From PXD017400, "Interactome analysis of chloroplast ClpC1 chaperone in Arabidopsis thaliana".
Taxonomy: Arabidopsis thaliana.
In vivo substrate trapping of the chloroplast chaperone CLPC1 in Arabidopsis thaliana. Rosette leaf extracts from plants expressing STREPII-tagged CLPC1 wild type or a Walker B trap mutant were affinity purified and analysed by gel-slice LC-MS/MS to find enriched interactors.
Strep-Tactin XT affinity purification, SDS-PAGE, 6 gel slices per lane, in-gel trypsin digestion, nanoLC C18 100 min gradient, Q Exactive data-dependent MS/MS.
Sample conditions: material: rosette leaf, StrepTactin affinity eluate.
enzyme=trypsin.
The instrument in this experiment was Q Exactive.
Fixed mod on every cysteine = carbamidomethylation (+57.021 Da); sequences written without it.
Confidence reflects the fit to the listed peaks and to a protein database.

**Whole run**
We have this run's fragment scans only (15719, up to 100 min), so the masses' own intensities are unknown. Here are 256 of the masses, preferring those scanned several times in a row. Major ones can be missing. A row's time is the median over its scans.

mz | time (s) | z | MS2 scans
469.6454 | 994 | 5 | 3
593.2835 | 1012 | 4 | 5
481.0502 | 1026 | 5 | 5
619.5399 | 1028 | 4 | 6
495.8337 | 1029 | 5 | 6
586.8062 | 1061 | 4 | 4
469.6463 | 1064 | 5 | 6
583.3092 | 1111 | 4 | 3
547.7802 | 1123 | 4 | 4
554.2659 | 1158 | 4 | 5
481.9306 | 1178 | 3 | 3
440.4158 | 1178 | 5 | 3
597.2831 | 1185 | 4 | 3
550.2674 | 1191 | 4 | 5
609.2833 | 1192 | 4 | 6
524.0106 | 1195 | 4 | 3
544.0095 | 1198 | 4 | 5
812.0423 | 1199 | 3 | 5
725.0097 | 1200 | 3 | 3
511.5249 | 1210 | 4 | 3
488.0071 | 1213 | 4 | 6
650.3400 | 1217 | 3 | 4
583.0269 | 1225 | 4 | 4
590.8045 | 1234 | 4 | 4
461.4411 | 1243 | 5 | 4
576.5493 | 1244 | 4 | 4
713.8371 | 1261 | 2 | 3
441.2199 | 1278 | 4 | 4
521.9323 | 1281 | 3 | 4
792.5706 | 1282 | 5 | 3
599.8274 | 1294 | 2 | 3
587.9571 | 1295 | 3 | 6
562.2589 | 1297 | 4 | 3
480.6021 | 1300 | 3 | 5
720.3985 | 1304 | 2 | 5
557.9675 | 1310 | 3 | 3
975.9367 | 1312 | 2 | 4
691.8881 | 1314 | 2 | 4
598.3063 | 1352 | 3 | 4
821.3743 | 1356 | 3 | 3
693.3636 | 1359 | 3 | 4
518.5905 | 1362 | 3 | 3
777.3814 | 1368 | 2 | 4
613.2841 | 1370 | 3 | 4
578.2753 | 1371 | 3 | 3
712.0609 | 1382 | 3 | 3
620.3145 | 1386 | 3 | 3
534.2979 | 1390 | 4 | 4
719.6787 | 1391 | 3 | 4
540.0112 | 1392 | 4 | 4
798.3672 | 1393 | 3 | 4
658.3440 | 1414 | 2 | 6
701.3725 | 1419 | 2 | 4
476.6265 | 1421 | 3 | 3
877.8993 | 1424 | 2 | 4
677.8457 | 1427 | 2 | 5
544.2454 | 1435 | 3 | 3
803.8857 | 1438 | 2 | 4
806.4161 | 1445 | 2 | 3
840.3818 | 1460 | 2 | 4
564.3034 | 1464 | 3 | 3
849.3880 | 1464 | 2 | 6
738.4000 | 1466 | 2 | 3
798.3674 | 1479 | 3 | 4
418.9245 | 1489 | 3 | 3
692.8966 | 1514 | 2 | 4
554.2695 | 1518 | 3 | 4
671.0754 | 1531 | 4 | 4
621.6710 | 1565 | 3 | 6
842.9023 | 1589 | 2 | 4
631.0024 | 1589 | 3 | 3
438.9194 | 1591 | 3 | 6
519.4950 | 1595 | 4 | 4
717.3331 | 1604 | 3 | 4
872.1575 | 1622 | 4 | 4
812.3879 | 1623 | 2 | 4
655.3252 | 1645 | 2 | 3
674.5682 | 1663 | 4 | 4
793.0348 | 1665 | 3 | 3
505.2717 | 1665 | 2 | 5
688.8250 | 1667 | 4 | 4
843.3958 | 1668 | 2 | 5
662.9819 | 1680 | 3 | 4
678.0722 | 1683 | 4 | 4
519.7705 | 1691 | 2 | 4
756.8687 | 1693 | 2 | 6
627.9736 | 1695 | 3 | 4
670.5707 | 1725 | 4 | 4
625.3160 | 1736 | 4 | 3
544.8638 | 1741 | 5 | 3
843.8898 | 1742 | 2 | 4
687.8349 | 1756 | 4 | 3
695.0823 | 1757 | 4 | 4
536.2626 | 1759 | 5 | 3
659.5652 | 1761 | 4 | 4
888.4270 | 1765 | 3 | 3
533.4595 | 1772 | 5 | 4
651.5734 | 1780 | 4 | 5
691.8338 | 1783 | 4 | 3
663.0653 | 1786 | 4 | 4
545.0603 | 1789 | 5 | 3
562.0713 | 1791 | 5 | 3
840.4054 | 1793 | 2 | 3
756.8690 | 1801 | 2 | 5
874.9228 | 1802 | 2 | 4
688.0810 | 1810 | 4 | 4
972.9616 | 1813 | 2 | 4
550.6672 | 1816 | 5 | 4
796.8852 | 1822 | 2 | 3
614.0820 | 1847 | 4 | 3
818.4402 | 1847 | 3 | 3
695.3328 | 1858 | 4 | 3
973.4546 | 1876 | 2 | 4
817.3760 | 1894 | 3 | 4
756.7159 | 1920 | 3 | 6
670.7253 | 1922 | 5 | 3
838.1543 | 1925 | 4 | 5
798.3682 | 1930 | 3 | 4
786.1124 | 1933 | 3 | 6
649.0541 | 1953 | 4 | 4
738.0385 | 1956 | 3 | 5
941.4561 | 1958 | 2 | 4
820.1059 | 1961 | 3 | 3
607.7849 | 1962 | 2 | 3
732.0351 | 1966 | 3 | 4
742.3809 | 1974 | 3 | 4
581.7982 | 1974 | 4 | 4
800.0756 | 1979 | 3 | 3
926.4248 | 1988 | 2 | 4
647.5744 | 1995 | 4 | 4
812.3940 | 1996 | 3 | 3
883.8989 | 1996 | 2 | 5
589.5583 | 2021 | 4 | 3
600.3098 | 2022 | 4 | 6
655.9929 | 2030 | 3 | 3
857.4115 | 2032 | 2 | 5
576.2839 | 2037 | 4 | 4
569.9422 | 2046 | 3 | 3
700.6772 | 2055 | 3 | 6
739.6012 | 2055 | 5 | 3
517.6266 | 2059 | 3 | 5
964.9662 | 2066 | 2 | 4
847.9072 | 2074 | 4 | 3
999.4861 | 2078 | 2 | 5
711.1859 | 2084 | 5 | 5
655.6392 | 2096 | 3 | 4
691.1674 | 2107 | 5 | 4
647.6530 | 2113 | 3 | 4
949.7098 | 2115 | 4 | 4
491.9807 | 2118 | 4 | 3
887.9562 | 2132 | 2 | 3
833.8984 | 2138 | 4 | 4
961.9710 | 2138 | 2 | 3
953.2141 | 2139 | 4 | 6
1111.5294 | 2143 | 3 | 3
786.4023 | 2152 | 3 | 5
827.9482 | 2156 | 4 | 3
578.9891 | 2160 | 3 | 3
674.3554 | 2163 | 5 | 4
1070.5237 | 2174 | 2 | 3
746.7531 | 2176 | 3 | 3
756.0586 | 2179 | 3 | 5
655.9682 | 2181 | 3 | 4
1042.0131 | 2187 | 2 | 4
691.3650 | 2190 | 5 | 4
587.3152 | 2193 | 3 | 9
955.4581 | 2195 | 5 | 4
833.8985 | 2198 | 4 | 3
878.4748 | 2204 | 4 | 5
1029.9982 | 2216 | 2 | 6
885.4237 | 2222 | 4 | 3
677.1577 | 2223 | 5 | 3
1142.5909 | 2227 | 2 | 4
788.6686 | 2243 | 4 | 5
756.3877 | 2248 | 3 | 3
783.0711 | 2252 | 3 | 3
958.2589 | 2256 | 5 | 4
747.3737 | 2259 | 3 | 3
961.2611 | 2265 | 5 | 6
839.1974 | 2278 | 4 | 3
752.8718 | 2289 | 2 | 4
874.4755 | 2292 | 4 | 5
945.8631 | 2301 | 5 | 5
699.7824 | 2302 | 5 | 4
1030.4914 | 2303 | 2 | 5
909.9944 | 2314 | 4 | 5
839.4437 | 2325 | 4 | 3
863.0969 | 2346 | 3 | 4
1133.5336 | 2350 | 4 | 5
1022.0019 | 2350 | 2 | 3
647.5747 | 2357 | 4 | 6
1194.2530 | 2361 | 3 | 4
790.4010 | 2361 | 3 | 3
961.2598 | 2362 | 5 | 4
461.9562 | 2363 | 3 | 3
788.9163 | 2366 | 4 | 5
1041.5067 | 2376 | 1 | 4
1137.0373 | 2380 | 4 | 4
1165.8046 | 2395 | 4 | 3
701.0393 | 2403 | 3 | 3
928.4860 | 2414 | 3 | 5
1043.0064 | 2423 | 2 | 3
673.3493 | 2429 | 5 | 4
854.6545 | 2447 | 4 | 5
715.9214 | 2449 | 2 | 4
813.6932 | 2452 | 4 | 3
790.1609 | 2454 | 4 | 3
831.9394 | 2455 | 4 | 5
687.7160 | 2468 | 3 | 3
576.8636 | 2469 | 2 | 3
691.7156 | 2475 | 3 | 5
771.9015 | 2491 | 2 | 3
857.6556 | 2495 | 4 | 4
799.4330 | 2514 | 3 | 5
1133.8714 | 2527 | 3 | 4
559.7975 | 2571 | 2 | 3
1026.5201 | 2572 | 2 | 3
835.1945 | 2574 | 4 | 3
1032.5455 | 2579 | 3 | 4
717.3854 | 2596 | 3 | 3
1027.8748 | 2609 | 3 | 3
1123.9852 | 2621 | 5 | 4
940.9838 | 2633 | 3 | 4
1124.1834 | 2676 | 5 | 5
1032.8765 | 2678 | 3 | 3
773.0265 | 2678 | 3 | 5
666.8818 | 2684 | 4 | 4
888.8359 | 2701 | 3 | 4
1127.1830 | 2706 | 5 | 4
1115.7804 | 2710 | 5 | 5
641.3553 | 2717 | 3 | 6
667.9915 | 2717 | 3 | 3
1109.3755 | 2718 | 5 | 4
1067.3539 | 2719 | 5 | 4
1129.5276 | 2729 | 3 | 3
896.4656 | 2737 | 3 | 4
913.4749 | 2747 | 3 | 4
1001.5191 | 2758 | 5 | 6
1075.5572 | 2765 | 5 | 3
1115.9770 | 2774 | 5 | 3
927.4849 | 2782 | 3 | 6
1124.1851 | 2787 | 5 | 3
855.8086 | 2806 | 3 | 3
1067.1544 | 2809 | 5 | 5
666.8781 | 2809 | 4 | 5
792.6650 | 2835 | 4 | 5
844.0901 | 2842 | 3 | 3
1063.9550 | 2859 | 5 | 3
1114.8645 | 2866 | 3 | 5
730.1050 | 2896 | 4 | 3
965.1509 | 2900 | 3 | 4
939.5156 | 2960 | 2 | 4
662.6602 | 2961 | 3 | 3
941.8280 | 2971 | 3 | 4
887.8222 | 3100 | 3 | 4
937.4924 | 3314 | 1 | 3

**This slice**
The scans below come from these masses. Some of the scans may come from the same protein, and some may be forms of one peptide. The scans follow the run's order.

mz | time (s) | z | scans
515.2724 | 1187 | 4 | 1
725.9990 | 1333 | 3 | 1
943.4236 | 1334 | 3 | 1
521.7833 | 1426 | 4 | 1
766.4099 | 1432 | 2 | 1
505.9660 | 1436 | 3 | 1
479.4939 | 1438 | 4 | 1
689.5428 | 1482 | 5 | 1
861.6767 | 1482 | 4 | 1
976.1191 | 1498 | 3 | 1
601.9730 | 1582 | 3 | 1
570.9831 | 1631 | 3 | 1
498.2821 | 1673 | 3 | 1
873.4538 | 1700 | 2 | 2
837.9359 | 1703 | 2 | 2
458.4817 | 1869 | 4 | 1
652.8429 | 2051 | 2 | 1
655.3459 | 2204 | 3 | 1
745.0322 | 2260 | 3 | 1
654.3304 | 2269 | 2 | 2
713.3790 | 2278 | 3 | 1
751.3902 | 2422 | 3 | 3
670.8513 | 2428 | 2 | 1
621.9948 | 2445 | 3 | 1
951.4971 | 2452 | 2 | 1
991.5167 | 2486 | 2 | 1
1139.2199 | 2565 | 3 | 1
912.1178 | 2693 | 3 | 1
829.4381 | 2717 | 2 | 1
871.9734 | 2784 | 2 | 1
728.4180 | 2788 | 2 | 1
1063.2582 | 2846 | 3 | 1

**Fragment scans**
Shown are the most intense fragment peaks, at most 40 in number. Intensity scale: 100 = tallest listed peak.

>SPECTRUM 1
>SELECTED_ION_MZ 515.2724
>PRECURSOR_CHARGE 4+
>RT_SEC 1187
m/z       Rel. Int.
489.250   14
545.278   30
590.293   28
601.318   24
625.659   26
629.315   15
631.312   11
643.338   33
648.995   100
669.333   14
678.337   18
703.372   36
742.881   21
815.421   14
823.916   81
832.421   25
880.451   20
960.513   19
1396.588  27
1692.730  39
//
Proposed peptide: IANLYKEHEKELTEANR (99%)
Labelled peaks: 489.250 y4; 545.278 y9++; 590.293 y5; 648.995 y16+++; 669.333 y11-H2O++; 678.337 y11++; 703.372 y6; 815.421 b7-NH3; 823.916 y13++; 832.421 y7; 880.451 y14++; 960.513 y8

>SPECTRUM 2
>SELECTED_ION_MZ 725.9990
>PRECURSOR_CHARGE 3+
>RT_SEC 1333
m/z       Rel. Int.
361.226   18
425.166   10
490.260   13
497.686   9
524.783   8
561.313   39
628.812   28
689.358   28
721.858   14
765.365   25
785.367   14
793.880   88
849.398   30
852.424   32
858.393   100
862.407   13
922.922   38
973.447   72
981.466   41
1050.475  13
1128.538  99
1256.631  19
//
Proposed peptide: ETTEEGSGEKFEYQAEVSR (99%)
Labelled peaks: 361.226 y3; 490.260 y4; 628.812 y10++; 689.358 y6; 721.858 y12++; 765.365 y13++; 785.367 y14-NH3++; 793.880 y14++; 849.398 y15-H2O++; 852.424 y7; 858.393 y15++; 922.922 y16++; 973.447 y17++; 981.466 y8; 1128.538 y9; 1256.631 y10

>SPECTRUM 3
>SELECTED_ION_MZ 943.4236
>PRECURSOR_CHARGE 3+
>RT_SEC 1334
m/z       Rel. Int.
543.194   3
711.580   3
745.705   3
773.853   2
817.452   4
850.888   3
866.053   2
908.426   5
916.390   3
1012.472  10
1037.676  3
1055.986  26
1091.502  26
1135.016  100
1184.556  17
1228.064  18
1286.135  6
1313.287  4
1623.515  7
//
Proposed peptide: GSDNSVSASSSTAERESDEDSSNALAVR (90%)
Labelled peaks: 817.452 y8; 1012.472 y19++; 1055.986 y20++; 1091.502 y21++; 1135.016 y22++; 1184.556 y23++; 1228.064 y24++

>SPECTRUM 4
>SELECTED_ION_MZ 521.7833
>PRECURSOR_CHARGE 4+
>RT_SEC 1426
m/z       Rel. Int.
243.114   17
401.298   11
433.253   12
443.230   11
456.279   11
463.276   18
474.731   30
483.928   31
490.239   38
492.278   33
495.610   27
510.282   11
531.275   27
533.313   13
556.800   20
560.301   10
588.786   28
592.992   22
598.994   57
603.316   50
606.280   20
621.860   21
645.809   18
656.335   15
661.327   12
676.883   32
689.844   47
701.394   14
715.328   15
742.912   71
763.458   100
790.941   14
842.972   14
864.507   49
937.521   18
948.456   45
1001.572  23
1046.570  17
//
Proposed peptide: AAEQSLNQLQHTPQHLIR (90%)
Labelled peaks: 443.230 int(QSLN); 492.278 y8-H2O++; 495.610 y12+++; 556.800 y9-NH3++; 621.860 y10++; 661.327 b12++; 676.883 y11-H2O++; 742.912 y12++; 763.458 y6; 790.941 y13-NH3++; 842.972 y14++; 864.507 y7; 1001.572 y8

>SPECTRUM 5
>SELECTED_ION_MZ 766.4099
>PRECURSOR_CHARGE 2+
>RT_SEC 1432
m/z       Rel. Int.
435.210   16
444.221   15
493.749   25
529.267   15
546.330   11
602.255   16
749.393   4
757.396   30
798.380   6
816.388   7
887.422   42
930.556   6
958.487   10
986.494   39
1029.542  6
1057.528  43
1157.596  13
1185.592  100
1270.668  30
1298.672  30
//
Proposed peptide: NRTDDLTAVAQISK (99%)
Labelled peaks: 435.210 b8-H2O++; 444.221 b8++; 493.749 b9++; 529.267 b10++; 546.330 y5; 602.255 b5; 757.396 p-H2O++; 798.380 b7-H2O; 816.388 b7; 887.422 b8; 930.556 y9; 986.494 b9; 1029.542 a10; 1057.528 b10; 1157.596 a11; 1185.592 b11; 1298.672 b12

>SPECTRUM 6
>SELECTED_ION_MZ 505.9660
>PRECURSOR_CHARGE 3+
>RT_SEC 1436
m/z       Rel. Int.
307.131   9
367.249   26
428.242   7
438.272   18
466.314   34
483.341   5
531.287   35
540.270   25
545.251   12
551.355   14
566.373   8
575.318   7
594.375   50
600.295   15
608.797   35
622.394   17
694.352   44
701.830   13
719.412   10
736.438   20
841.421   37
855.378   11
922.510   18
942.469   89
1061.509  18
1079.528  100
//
Proposed peptide: RPIVQWNAIYKK (99%)
Labelled peaks: 367.249 b3; 438.272 y3; 466.314 b4; 551.355 y4; 575.318 y9++; 594.375 b5; 622.394 y5; 719.412 y6-NH3; 736.438 y6; 922.510 y7

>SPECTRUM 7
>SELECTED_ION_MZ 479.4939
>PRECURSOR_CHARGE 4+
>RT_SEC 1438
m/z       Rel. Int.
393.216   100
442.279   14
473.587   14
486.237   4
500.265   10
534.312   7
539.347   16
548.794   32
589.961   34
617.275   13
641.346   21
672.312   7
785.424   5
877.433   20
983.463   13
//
Proposed peptide: FDFSHGKPVDPEDLRR (90%)
Labelled peaks: 393.216 y6++; 473.587 y12+++; 500.265 y8++; 548.794 y9++; 589.961 y15+++; 641.346 y11++; 785.424 y6

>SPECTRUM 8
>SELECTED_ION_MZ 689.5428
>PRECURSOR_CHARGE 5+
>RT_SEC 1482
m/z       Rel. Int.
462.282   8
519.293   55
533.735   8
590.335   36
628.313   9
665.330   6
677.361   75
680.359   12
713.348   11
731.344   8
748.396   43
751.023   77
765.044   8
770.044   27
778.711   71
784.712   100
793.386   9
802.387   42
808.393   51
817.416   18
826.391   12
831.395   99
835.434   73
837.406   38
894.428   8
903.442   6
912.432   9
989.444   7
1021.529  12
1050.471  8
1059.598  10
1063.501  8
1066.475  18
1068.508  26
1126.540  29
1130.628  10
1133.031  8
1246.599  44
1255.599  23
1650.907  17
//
Proposed peptide: SGSEVHGFQHPLFSRPSQTGNTASVSASAGSISR (90%)
Labelled peaks: 519.293 y5; 533.735 b10++; 590.335 y6; 677.361 y7; 748.396 y8; 751.023 b21+++; 784.712 b22+++; 808.393 b23+++; 817.416 y9-H2O; 835.434 y9; 837.406 b24+++; 1021.529 y11; 1066.475 b10; 1246.599 b24-H2O++; 1255.599 b24++

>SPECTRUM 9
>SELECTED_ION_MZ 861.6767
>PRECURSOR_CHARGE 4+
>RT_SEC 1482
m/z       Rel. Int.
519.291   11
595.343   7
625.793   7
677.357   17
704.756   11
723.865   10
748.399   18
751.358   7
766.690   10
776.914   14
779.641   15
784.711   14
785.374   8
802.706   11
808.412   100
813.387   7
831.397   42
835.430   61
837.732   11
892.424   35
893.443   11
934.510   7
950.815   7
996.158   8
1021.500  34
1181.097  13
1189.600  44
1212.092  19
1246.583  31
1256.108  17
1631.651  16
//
The same neutral mass as scan 8, in a different charge state and at about the same time. Shared peaks include scan 8's b22+++, y5, y7, y8 and y9.
Proposed peptide: SGSEVHGFQHPLFSRPSQTGNTASVSASAGSISR (60%); other (40%)
Labelled peaks: 519.291 y5; 677.357 y7; 748.399 y8; 784.711 b22+++; 835.430 y9; 934.510 y10; 1181.097 y24-NH3++; 1189.600 y24++; 1212.092 b23++; 1246.583 b24-H2O++

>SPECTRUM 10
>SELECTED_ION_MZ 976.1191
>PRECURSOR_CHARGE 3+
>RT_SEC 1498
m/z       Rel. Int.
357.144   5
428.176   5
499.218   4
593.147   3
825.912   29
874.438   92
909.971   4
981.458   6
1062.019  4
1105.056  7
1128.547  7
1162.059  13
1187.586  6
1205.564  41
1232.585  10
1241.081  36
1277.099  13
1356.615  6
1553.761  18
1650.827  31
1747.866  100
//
Proposed peptide: ESSAAASDSSSQAPPPAEKFEYQAEVSR (90%)
Labelled peaks: 357.144 b4-H2O; 428.176 b5-H2O; 499.218 b6-H2O; 825.912 y14++; 874.438 y15++; 981.458 y8; 1162.059 y21++; 1205.564 y22++; 1241.081 y23++; 1553.761 y13; 1650.827 y14; 1747.866 y15

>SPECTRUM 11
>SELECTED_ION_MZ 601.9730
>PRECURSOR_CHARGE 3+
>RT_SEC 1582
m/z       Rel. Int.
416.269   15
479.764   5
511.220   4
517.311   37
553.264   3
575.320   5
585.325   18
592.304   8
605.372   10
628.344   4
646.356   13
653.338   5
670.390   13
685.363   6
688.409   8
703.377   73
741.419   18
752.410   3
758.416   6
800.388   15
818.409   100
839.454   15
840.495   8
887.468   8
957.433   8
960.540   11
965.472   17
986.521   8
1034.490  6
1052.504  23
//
Proposed peptide: LKTYVM[Oxidation]SFDGETLQR (99%)
Labelled peaks: 416.269 y3; 517.311 y4; 605.372 b5; 628.344 y5-H2O; 646.356 y5; 685.363 y6-H2O; 688.409 b6-CH4SO; 703.377 y6; 752.410 b6; 800.388 y7-H2O; 818.409 y7; 839.454 b7; 965.472 y8; 986.521 b8; 1034.490 y9-H2O; 1052.504 y9

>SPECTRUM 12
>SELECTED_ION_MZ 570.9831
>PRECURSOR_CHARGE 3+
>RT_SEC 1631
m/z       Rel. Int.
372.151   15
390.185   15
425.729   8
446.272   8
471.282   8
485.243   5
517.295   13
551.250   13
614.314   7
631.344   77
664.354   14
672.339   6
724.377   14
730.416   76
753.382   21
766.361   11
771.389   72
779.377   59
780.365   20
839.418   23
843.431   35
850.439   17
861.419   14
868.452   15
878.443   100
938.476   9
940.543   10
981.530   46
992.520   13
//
Proposed peptide: VKEIEGDPLVNADALK (90%)
Labelled peaks: 372.151 int(NADA); 425.729 b8-H2O++; 517.295 y5; 614.314 y6-NH3; 631.344 y6; 730.416 y7; 753.382 b7-H2O; 771.389 b7; 850.439 b8-H2O; 868.452 b8; 940.543 y9; 981.530 b9

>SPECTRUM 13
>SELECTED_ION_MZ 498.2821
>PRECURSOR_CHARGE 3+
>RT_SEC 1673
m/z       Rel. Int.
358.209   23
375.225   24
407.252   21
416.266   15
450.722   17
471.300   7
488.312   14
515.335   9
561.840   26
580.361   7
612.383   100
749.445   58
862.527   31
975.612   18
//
Proposed peptide: SGEPFIIHPVAVAR (99%)
Labelled peaks: 375.225 y7++; 407.252 y11+++; 416.266 y4; 471.300 int(PFII); 488.312 y9++; 515.335 y5; 561.840 y10++; 612.383 y6; 749.445 y7; 862.527 y8; 975.612 y9

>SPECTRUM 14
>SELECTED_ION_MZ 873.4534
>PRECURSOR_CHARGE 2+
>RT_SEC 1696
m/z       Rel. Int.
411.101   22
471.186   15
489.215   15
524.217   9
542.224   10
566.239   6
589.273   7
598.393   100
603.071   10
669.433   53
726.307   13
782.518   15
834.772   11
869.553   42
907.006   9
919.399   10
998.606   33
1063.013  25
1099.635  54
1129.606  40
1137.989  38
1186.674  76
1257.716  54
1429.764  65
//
Proposed peptide: ASASGDASTESIAPLQLK (99%)
Labelled peaks: 471.186 b6-H2O; 542.224 b7-H2O; 598.393 y5; 669.433 y6; 782.518 y7; 869.553 y8; 998.606 y9; 1099.635 y10; 1186.674 y11; 1257.716 y12; 1429.764 y14

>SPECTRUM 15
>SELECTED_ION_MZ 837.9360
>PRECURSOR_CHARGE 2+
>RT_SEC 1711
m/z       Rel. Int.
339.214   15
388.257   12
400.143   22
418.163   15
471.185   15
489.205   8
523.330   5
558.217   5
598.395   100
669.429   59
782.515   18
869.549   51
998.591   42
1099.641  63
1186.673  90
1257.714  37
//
Against scan 14, this peptide measures about 71.03 Da lighter. Recurring here: scan 14's y5, y6, y7, y8, y9, y10, y11 and y12.
Proposed peptide: SASGDASTESIAPLQLK (99%)
Labelled peaks: 388.257 y3; 418.163 b5; 471.185 b6-H2O; 558.217 b7-H2O; 598.395 y5; 669.429 y6; 782.515 y7; 869.549 y8; 998.591 y9; 1099.641 y10; 1186.673 y11; 1257.714 y12

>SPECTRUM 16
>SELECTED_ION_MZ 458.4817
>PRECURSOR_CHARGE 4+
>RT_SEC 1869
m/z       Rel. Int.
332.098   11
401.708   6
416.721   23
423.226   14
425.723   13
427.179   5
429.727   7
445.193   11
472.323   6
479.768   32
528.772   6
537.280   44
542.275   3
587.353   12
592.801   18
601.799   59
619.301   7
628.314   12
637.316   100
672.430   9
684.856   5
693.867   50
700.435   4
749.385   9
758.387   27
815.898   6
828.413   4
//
Proposed peptide: LSDELAEDLFREHTR (99%)
Labelled peaks: 423.226 y6++; 427.179 b4-H2O; 445.193 b4; 479.768 y7++; 528.772 y8-NH3++; 537.280 y8++; 542.275 y4; 592.801 y9-H2O++; 601.799 y9++; 628.314 y10-H2O++; 637.316 y10++; 684.856 y11-H2O++; 693.867 y11++; 749.385 y12-H2O++; 758.387 y12++; 815.898 y13++; 828.413 y6-NH3

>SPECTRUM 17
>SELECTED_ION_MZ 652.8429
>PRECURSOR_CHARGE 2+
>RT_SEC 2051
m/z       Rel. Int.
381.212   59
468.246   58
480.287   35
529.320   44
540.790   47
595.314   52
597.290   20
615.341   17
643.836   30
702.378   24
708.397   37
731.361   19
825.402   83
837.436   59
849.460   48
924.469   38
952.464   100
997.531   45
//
Proposed peptide: [Gln->pyro-Glu]-QIKDELDVFSK (99%)
Labelled peaks: 381.212 y3; 468.246 b4; 480.287 y4; 540.790 y9++; 595.314 y5; 597.290 b5; 643.836 p-H2O++; 708.397 y6; 825.402 b7; 837.436 y7; 924.469 b8; 952.464 y8

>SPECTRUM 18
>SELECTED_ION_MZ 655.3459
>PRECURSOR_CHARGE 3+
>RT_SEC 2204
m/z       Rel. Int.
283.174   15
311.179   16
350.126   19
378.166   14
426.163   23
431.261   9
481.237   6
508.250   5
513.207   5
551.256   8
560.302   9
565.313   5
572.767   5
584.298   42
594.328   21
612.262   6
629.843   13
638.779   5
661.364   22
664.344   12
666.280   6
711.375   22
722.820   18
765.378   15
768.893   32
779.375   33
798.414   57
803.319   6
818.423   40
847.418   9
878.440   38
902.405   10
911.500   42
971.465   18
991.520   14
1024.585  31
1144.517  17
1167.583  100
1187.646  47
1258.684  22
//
Proposed peptide: GATVVDYAYLIHTEIGNK (99%)
Labelled peaks: 378.166 int(VDY); 431.261 y4; 560.302 y5; 594.328 y10++; 629.843 y11++; 661.364 y6; 711.375 y12++; 768.893 y13++; 798.414 y7; 818.423 y14++; 911.500 y8; 1024.585 y9; 1187.646 y10; 1258.684 y11

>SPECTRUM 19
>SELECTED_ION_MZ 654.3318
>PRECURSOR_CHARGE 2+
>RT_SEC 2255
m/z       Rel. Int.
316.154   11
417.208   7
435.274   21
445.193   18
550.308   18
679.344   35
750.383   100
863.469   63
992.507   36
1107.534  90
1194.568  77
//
Proposed peptide: LSDELAEDLFR (99%)
Labelled peaks: 316.154 b3; 435.274 y3; 445.193 b4; 550.308 y4; 679.344 y5; 750.383 y6; 863.469 y7; 992.507 y8; 1107.534 y9; 1194.568 y10

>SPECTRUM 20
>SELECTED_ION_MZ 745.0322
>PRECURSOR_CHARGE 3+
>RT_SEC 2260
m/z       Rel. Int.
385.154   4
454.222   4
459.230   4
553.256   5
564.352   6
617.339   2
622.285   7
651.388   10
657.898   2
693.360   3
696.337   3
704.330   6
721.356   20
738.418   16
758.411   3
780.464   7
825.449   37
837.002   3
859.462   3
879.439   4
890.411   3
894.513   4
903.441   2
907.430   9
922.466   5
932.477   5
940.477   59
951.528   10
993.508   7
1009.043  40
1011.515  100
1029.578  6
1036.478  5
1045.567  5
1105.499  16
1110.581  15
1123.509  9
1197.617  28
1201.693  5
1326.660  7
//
Proposed peptide: SDKQYVWESVADSSSYLIR (99%)
Labelled peaks: 454.222 b7++; 553.256 b9-H2O++; 564.352 y4; 622.285 b5; 651.388 y5; 693.360 a6; 704.330 b6-NH3; 721.356 b6; 738.418 y6; 825.449 y7; 879.439 a7; 890.411 b7-NH3; 907.430 b7; 922.466 y8-H2O; 940.477 y8; 993.508 y9-H2O; 1011.515 y9; 1036.478 b8; 1105.499 b9-H2O; 1110.581 y10; 1123.509 b9; 1197.617 y11; 1326.660 y12

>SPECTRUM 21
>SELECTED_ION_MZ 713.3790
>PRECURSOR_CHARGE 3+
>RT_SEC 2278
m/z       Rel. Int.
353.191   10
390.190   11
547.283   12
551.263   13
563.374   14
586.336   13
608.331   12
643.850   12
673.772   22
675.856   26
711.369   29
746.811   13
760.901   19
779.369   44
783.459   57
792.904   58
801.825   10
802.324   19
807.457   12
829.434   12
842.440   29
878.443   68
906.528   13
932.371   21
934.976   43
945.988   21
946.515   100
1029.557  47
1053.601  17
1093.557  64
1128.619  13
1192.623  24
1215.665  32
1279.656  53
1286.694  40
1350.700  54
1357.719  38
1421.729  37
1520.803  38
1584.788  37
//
Proposed peptide: LGVGQVYAASVM[Oxidation]YGYFLKR (99%)
Labelled peaks: 547.283 y8++; 563.374 y4; 643.850 y11-CH4SO++; 675.856 y11++; 711.369 y12++; 760.901 y13-CH4SO++; 783.459 y6; 792.904 y13++; 842.440 y14++; 934.976 y16++; 946.515 b10; 1029.557 y8-CH4SO; 1093.557 y8; 1128.619 b12-CH4SO; 1192.623 b12; 1215.665 y10-CH4SO; 1279.656 y10; 1286.694 y11-CH4SO; 1350.700 y11; 1421.729 y12; 1520.803 y13-CH4SO; 1584.788 y13

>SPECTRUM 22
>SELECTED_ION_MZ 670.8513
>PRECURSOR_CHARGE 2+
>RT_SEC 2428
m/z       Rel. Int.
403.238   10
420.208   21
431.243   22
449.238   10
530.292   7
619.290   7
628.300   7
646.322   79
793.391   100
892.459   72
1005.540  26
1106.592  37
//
Proposed peptide: SFTLVFPESWK (99%)
Labelled peaks: 449.238 b4; 646.322 y5; 793.391 y6; 892.459 y7; 1005.540 y8; 1106.592 y9

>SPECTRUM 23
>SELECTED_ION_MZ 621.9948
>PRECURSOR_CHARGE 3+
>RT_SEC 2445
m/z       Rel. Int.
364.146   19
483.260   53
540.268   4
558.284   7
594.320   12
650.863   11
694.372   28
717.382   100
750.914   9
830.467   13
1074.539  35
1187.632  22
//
Proposed peptide: SEFLSLLDEIPHPPNR (99%)
Labelled peaks: 364.146 b3; 483.260 y4; 594.320 y10++; 650.863 y11++; 694.372 y12++; 717.382 y6; 750.914 y13++; 830.467 y7; 1074.539 y9; 1187.632 y10

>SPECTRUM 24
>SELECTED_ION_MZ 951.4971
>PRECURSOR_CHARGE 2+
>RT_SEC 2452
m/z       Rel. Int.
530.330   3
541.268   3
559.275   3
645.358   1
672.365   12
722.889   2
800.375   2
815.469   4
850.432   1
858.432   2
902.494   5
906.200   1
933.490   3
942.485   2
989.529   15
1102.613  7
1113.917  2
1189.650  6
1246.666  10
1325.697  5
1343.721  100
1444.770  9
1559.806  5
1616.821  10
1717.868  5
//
Proposed peptide: ALTGDTPGSLSSGLDELLR (99%)
Labelled peaks: 530.330 y4; 541.268 b6-H2O; 559.275 b6; 645.358 y5; 672.365 y13++; 722.889 y14++; 800.375 b9; 815.469 y7; 850.432 y17-H2O++; 902.494 y8; 942.485 p-H2O++; 989.529 y9; 1102.613 y10; 1189.650 y11; 1246.666 y12; 1343.721 y13; 1444.770 y14; 1559.806 y15; 1616.821 y16; 1717.868 y17

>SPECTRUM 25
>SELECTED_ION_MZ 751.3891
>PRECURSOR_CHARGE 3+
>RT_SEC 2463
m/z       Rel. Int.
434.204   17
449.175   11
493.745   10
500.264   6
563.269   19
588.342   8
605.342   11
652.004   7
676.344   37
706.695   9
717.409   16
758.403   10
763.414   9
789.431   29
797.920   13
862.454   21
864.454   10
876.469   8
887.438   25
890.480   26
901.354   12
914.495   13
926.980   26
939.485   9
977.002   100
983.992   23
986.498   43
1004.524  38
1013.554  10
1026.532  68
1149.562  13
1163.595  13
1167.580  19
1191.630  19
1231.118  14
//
Proposed peptide: SM[Oxidation]DVKPNVVVYNTLLEAMGR (90%)
Labelled peaks: 449.175 b4; 493.745 b9++; 563.269 y5; 676.344 y6; 789.431 y7; 887.438 b8; 890.480 y8; 986.498 b9; 1004.524 y9; 1149.562 y10-H2O; 1167.580 y10

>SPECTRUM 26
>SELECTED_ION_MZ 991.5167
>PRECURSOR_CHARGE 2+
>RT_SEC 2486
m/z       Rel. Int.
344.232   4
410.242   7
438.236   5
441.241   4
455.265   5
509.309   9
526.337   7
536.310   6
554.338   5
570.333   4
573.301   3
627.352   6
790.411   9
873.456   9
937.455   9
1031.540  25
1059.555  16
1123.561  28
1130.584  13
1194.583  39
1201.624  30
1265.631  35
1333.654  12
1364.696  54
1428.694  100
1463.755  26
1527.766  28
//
Compared with scan 21, this peptide measures about 156.10 Da lighter. Moved by the same mass: that scan's y6 to 627.352 (y5 here), y8 to 937.455 (y7 here), y10 to 1123.561 (y9 here), y11 to 1194.583 (y10 here), y12 to 1265.631 (y11 here).
Proposed peptide: LGVGQVYAASVM[Oxidation]YGYFLK (99%)
Labelled peaks: 438.236 b5-NH3; 455.265 b5; 526.337 a6; 554.338 b6; 570.333 y4; 627.352 y5; 790.411 y6; 873.456 y7-CH4SO; 937.455 y7; 1059.555 y9-CH4SO; 1123.561 y9; 1194.583 y10; 1265.631 y11; 1364.696 y12-CH4SO; 1428.694 y12; 1527.766 y13

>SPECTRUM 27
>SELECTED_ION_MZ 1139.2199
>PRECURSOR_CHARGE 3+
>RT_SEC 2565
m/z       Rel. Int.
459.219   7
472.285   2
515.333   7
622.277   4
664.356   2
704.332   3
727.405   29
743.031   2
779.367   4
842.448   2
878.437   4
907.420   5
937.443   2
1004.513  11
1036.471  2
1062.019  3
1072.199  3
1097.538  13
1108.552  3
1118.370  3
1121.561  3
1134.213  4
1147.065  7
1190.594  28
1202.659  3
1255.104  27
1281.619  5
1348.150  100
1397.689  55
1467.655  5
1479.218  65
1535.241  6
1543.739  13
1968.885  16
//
Compared with scan 20, the neutral mass is about 1182.56 Da heavier. Shared peaks include scan 20's b5, b7 and b8.
Proposed peptide: SDKQYVWESVADSSSYLIREETDPDNILR (90%)
Labelled peaks: 459.219 b4; 515.333 y4; 622.277 b5; 704.332 b6-NH3; 727.405 y6; 842.448 y7; 907.420 b7; 1004.513 y17++; 1036.471 b8; 1062.019 y18++; 1097.538 y19++; 1147.065 y20++; 1190.594 y21++; 1255.104 y22++; 1348.150 y23++; 1397.689 y24++; 1479.218 y25++

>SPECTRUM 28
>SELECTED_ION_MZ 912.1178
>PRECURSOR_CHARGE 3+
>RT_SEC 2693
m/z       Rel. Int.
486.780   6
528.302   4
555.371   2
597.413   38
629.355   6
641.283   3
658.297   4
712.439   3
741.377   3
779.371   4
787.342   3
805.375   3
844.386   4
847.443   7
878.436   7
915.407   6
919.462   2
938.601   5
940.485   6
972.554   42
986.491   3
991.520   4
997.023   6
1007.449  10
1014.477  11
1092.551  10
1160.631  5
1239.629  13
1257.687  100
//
Proposed peptide: WYNPPWYNEQVPSTPYDPLVLR (90%)
Labelled peaks: 486.780 y8++; 528.302 y9-H2O++; 597.413 y5; 629.355 y11++; 641.283 b5-NH3; 658.297 b5; 712.439 y6; 787.342 int(PPWYNE); 844.386 b6; 972.554 y8; 1007.449 b7; 1160.631 y10; 1257.687 y11

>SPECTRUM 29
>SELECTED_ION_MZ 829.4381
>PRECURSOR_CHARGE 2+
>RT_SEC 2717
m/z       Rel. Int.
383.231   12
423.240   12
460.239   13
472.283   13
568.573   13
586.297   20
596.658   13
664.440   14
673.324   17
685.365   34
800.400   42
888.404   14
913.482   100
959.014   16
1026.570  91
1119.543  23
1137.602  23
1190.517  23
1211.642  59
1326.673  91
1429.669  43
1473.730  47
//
Proposed peptide: ALFDGQLLDVYFTR (99%)
Labelled peaks: 423.240 y3; 586.297 y4; 685.365 y5; 800.400 y6; 913.482 y7; 1026.570 y8; 1137.602 y9-NH3; 1211.642 y10; 1326.673 y11; 1473.730 y12

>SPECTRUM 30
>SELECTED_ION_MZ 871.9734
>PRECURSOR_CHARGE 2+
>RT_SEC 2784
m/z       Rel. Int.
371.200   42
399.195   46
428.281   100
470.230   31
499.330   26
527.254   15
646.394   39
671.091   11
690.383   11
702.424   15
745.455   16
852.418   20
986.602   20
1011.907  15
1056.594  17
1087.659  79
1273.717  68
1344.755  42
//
Proposed peptide: [Gln->pyro-Glu]-QSSIAGETLQVFAPLAK (99%)
Labelled peaks: 399.195 b4; 428.281 y4; 470.230 b5; 499.330 y5; 527.254 b6; 646.394 y6; 745.455 y7; 852.418 b9-H2O; 986.602 y9; 1087.659 y10; 1273.717 y12; 1344.755 y13

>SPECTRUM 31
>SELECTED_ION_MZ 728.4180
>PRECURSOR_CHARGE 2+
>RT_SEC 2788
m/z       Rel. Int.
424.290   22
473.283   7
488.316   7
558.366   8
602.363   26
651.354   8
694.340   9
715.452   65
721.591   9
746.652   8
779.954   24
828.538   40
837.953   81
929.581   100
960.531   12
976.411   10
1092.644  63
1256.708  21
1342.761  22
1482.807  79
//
Proposed peptide: LSYYTILNLLSR (99%)
Labelled peaks: 488.316 y4; 602.363 y5; 715.452 y6; 828.538 y7; 929.581 y8; 1092.644 y9; 1342.761 y11

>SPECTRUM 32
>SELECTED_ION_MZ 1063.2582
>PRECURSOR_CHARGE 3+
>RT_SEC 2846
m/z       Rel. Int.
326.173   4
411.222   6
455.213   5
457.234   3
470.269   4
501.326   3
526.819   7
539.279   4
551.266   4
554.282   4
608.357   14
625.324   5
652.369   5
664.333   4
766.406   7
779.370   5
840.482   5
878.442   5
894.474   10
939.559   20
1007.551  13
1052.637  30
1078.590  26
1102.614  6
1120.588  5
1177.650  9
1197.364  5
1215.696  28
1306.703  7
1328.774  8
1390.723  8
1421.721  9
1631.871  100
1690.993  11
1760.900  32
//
Proposed peptide: LIQKDIEVLYLVEPIDEVAIQNLQTYK (99%)
Labelled peaks: 326.173 int(VEP); 411.222 y3; 455.213 int(EPID); 526.819 b9++; 539.279 y4; 554.282 int(PIDEV); 608.357 b10++; 652.369 y5; 766.406 y6; 840.482 b7; 894.474 y7; 939.559 b8; 1007.551 y8; 1052.637 b9; 1078.590 y9; 1177.650 y10; 1215.696 b10; 1306.703 y11; 1328.774 b11; 1421.721 y12; 1631.871 y14; 1760.900 y15

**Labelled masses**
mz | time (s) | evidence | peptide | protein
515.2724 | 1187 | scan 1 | IANLYKEHEKELTEANR | RSH1
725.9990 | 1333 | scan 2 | ETTEEGSGEKFEYQAEVSR | HSP90-5
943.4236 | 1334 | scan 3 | GSDNSVSASSSTAERESDEDSSNALAVR | UPL1
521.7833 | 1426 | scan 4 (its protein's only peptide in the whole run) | AAEQSLNQLQHTPQHLIR | At3g59020 (rests on one peptide)
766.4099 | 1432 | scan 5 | NRTDDLTAVAQISK | Alanine-tRNA ligase, putative (DUF760) (Q9LP80)
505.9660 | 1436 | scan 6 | RPIVQWNAIYKK | At1g02150
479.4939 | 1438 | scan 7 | FDFSHGKPVDPEDLRR | ALATS
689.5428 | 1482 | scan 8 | SGSEVHGFQHPLFSRPSQTGNTASVSASAGSISR | UPL1 (or a close relative)
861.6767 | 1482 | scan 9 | SGSEVHGFQHPLFSRPSQTGNTASVSASAGSISR (uncertain) | UPL1 (or a close relative), if the peptide is right
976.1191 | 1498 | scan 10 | ESSAAASDSSSQAPPPAEKFEYQAEVSR | HSP90-6
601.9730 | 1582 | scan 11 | LKTYVM[Oxidation]SFDGETLQR | Alanine-tRNA ligase, putative (DUF760) (Q9LP80)
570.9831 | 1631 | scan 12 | VKEIEGDPLVNADALK | UPL1 (or a close relative)
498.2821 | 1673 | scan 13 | SGEPFIIHPVAVAR | RSH1
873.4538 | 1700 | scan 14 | ASASGDASTESIAPLQLK | Alanine-tRNA ligase, putative (DUF760) (Q9LP80)
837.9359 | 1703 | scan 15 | SASGDASTESIAPLQLK | Alanine-tRNA ligase, putative (DUF760) (Q9LP80)
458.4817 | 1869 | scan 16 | LSDELAEDLFREHTR | TIC110
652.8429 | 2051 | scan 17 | [Gln->pyro-Glu]-QIKDELDVFSK | ALATS
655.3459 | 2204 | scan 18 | GATVVDYAYLIHTEIGNK | RSH1
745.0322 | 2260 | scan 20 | SDKQYVWESVADSSSYLIR | HSP90-5
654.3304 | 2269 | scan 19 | LSDELAEDLFR | TIC110
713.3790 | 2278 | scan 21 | LGVGQVYAASVM[Oxidation]YGYFLKR | Alanine-tRNA ligase, putative (DUF760) (Q9LP80)
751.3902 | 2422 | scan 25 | SM[Oxidation]DVKPNVVVYNTLLEAMGR | At5g46580
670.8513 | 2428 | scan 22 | SFTLVFPESWK | TIG
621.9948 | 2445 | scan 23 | SEFLSLLDEIPHPPNR | At5g46580
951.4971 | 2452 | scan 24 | ALTGDTPGSLSSGLDELLR | UPL1
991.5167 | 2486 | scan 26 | LGVGQVYAASVM[Oxidation]YGYFLK | Alanine-tRNA ligase, putative (DUF760) (Q9LP80)
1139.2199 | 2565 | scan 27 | SDKQYVWESVADSSSYLIREETDPDNILR | HSP90-5
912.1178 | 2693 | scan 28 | WYNPPWYNEQVPSTPYDPLVLR | ASN2
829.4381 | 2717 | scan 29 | ALFDGQLLDVYFTR | UPL1 (or a close relative)
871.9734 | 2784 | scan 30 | [Gln->pyro-Glu]-QSSIAGETLQVFAPLAK | RSH1
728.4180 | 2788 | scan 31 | LSYYTILNLLSR | HEN2
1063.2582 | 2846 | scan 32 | LIQKDIEVLYLVEPIDEVAIQNLQTYK | HSP90-5

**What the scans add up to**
- Scans 1, 13, 18 and 30: 4 peptides of Putative GTP diphosphokinase RSH1, chloroplastic (RSH1, F4JHA2). These scans cover residues 168-181, 290-306, 337-353 and 582-599 of its 884 residues.
- Scans 2, 20, 27 and 32: 4 peptides of Heat shock protein 90-5, chloroplastic (HSP90-5, Q9SIF2). These scans cover residues 69-87, 220-248 and 554-580 of its 780 residues.
- Scans 3, 8, 12, 24 and 29: 5 peptides of E3 ubiquitin-protein ligase UPL1 (UPL1, Q8GY23). These scans cover residues 624-642, 890-917, 2263-2296, 2781-2796 and 3418-3431 of its 3681 residues. 3 of the peptides could also come from a close relative. Scan 9 may belong here too.
- Scans 5, 11, 14, 15, 21 and 26: 6 peptides of Alanine-tRNA ligase, putative (DUF760) (At1g48450, Q9LP80). These scans cover residues 72-89, 223-255 and 330-344 of its 423 residues.
- Scans 7 and 17: 2 peptides of Alanine--tRNA ligase (ALATS, P36428). These scans cover residues 678-693 and 701-711 of its 1003 residues.
- Scans 16 and 19: 2 peptides of Protein TIC110, chloroplastic (TIC110, Q8LPR9). These scans cover residues 333-347 of its 1016 residues.
- Scans 23 and 25: 2 peptides of Pentatricopeptide repeat-containing protein At5g46580, chloroplastic (At5g46580, Q9LS25). These scans cover residues 138-153 and 319-338 of its 711 residues.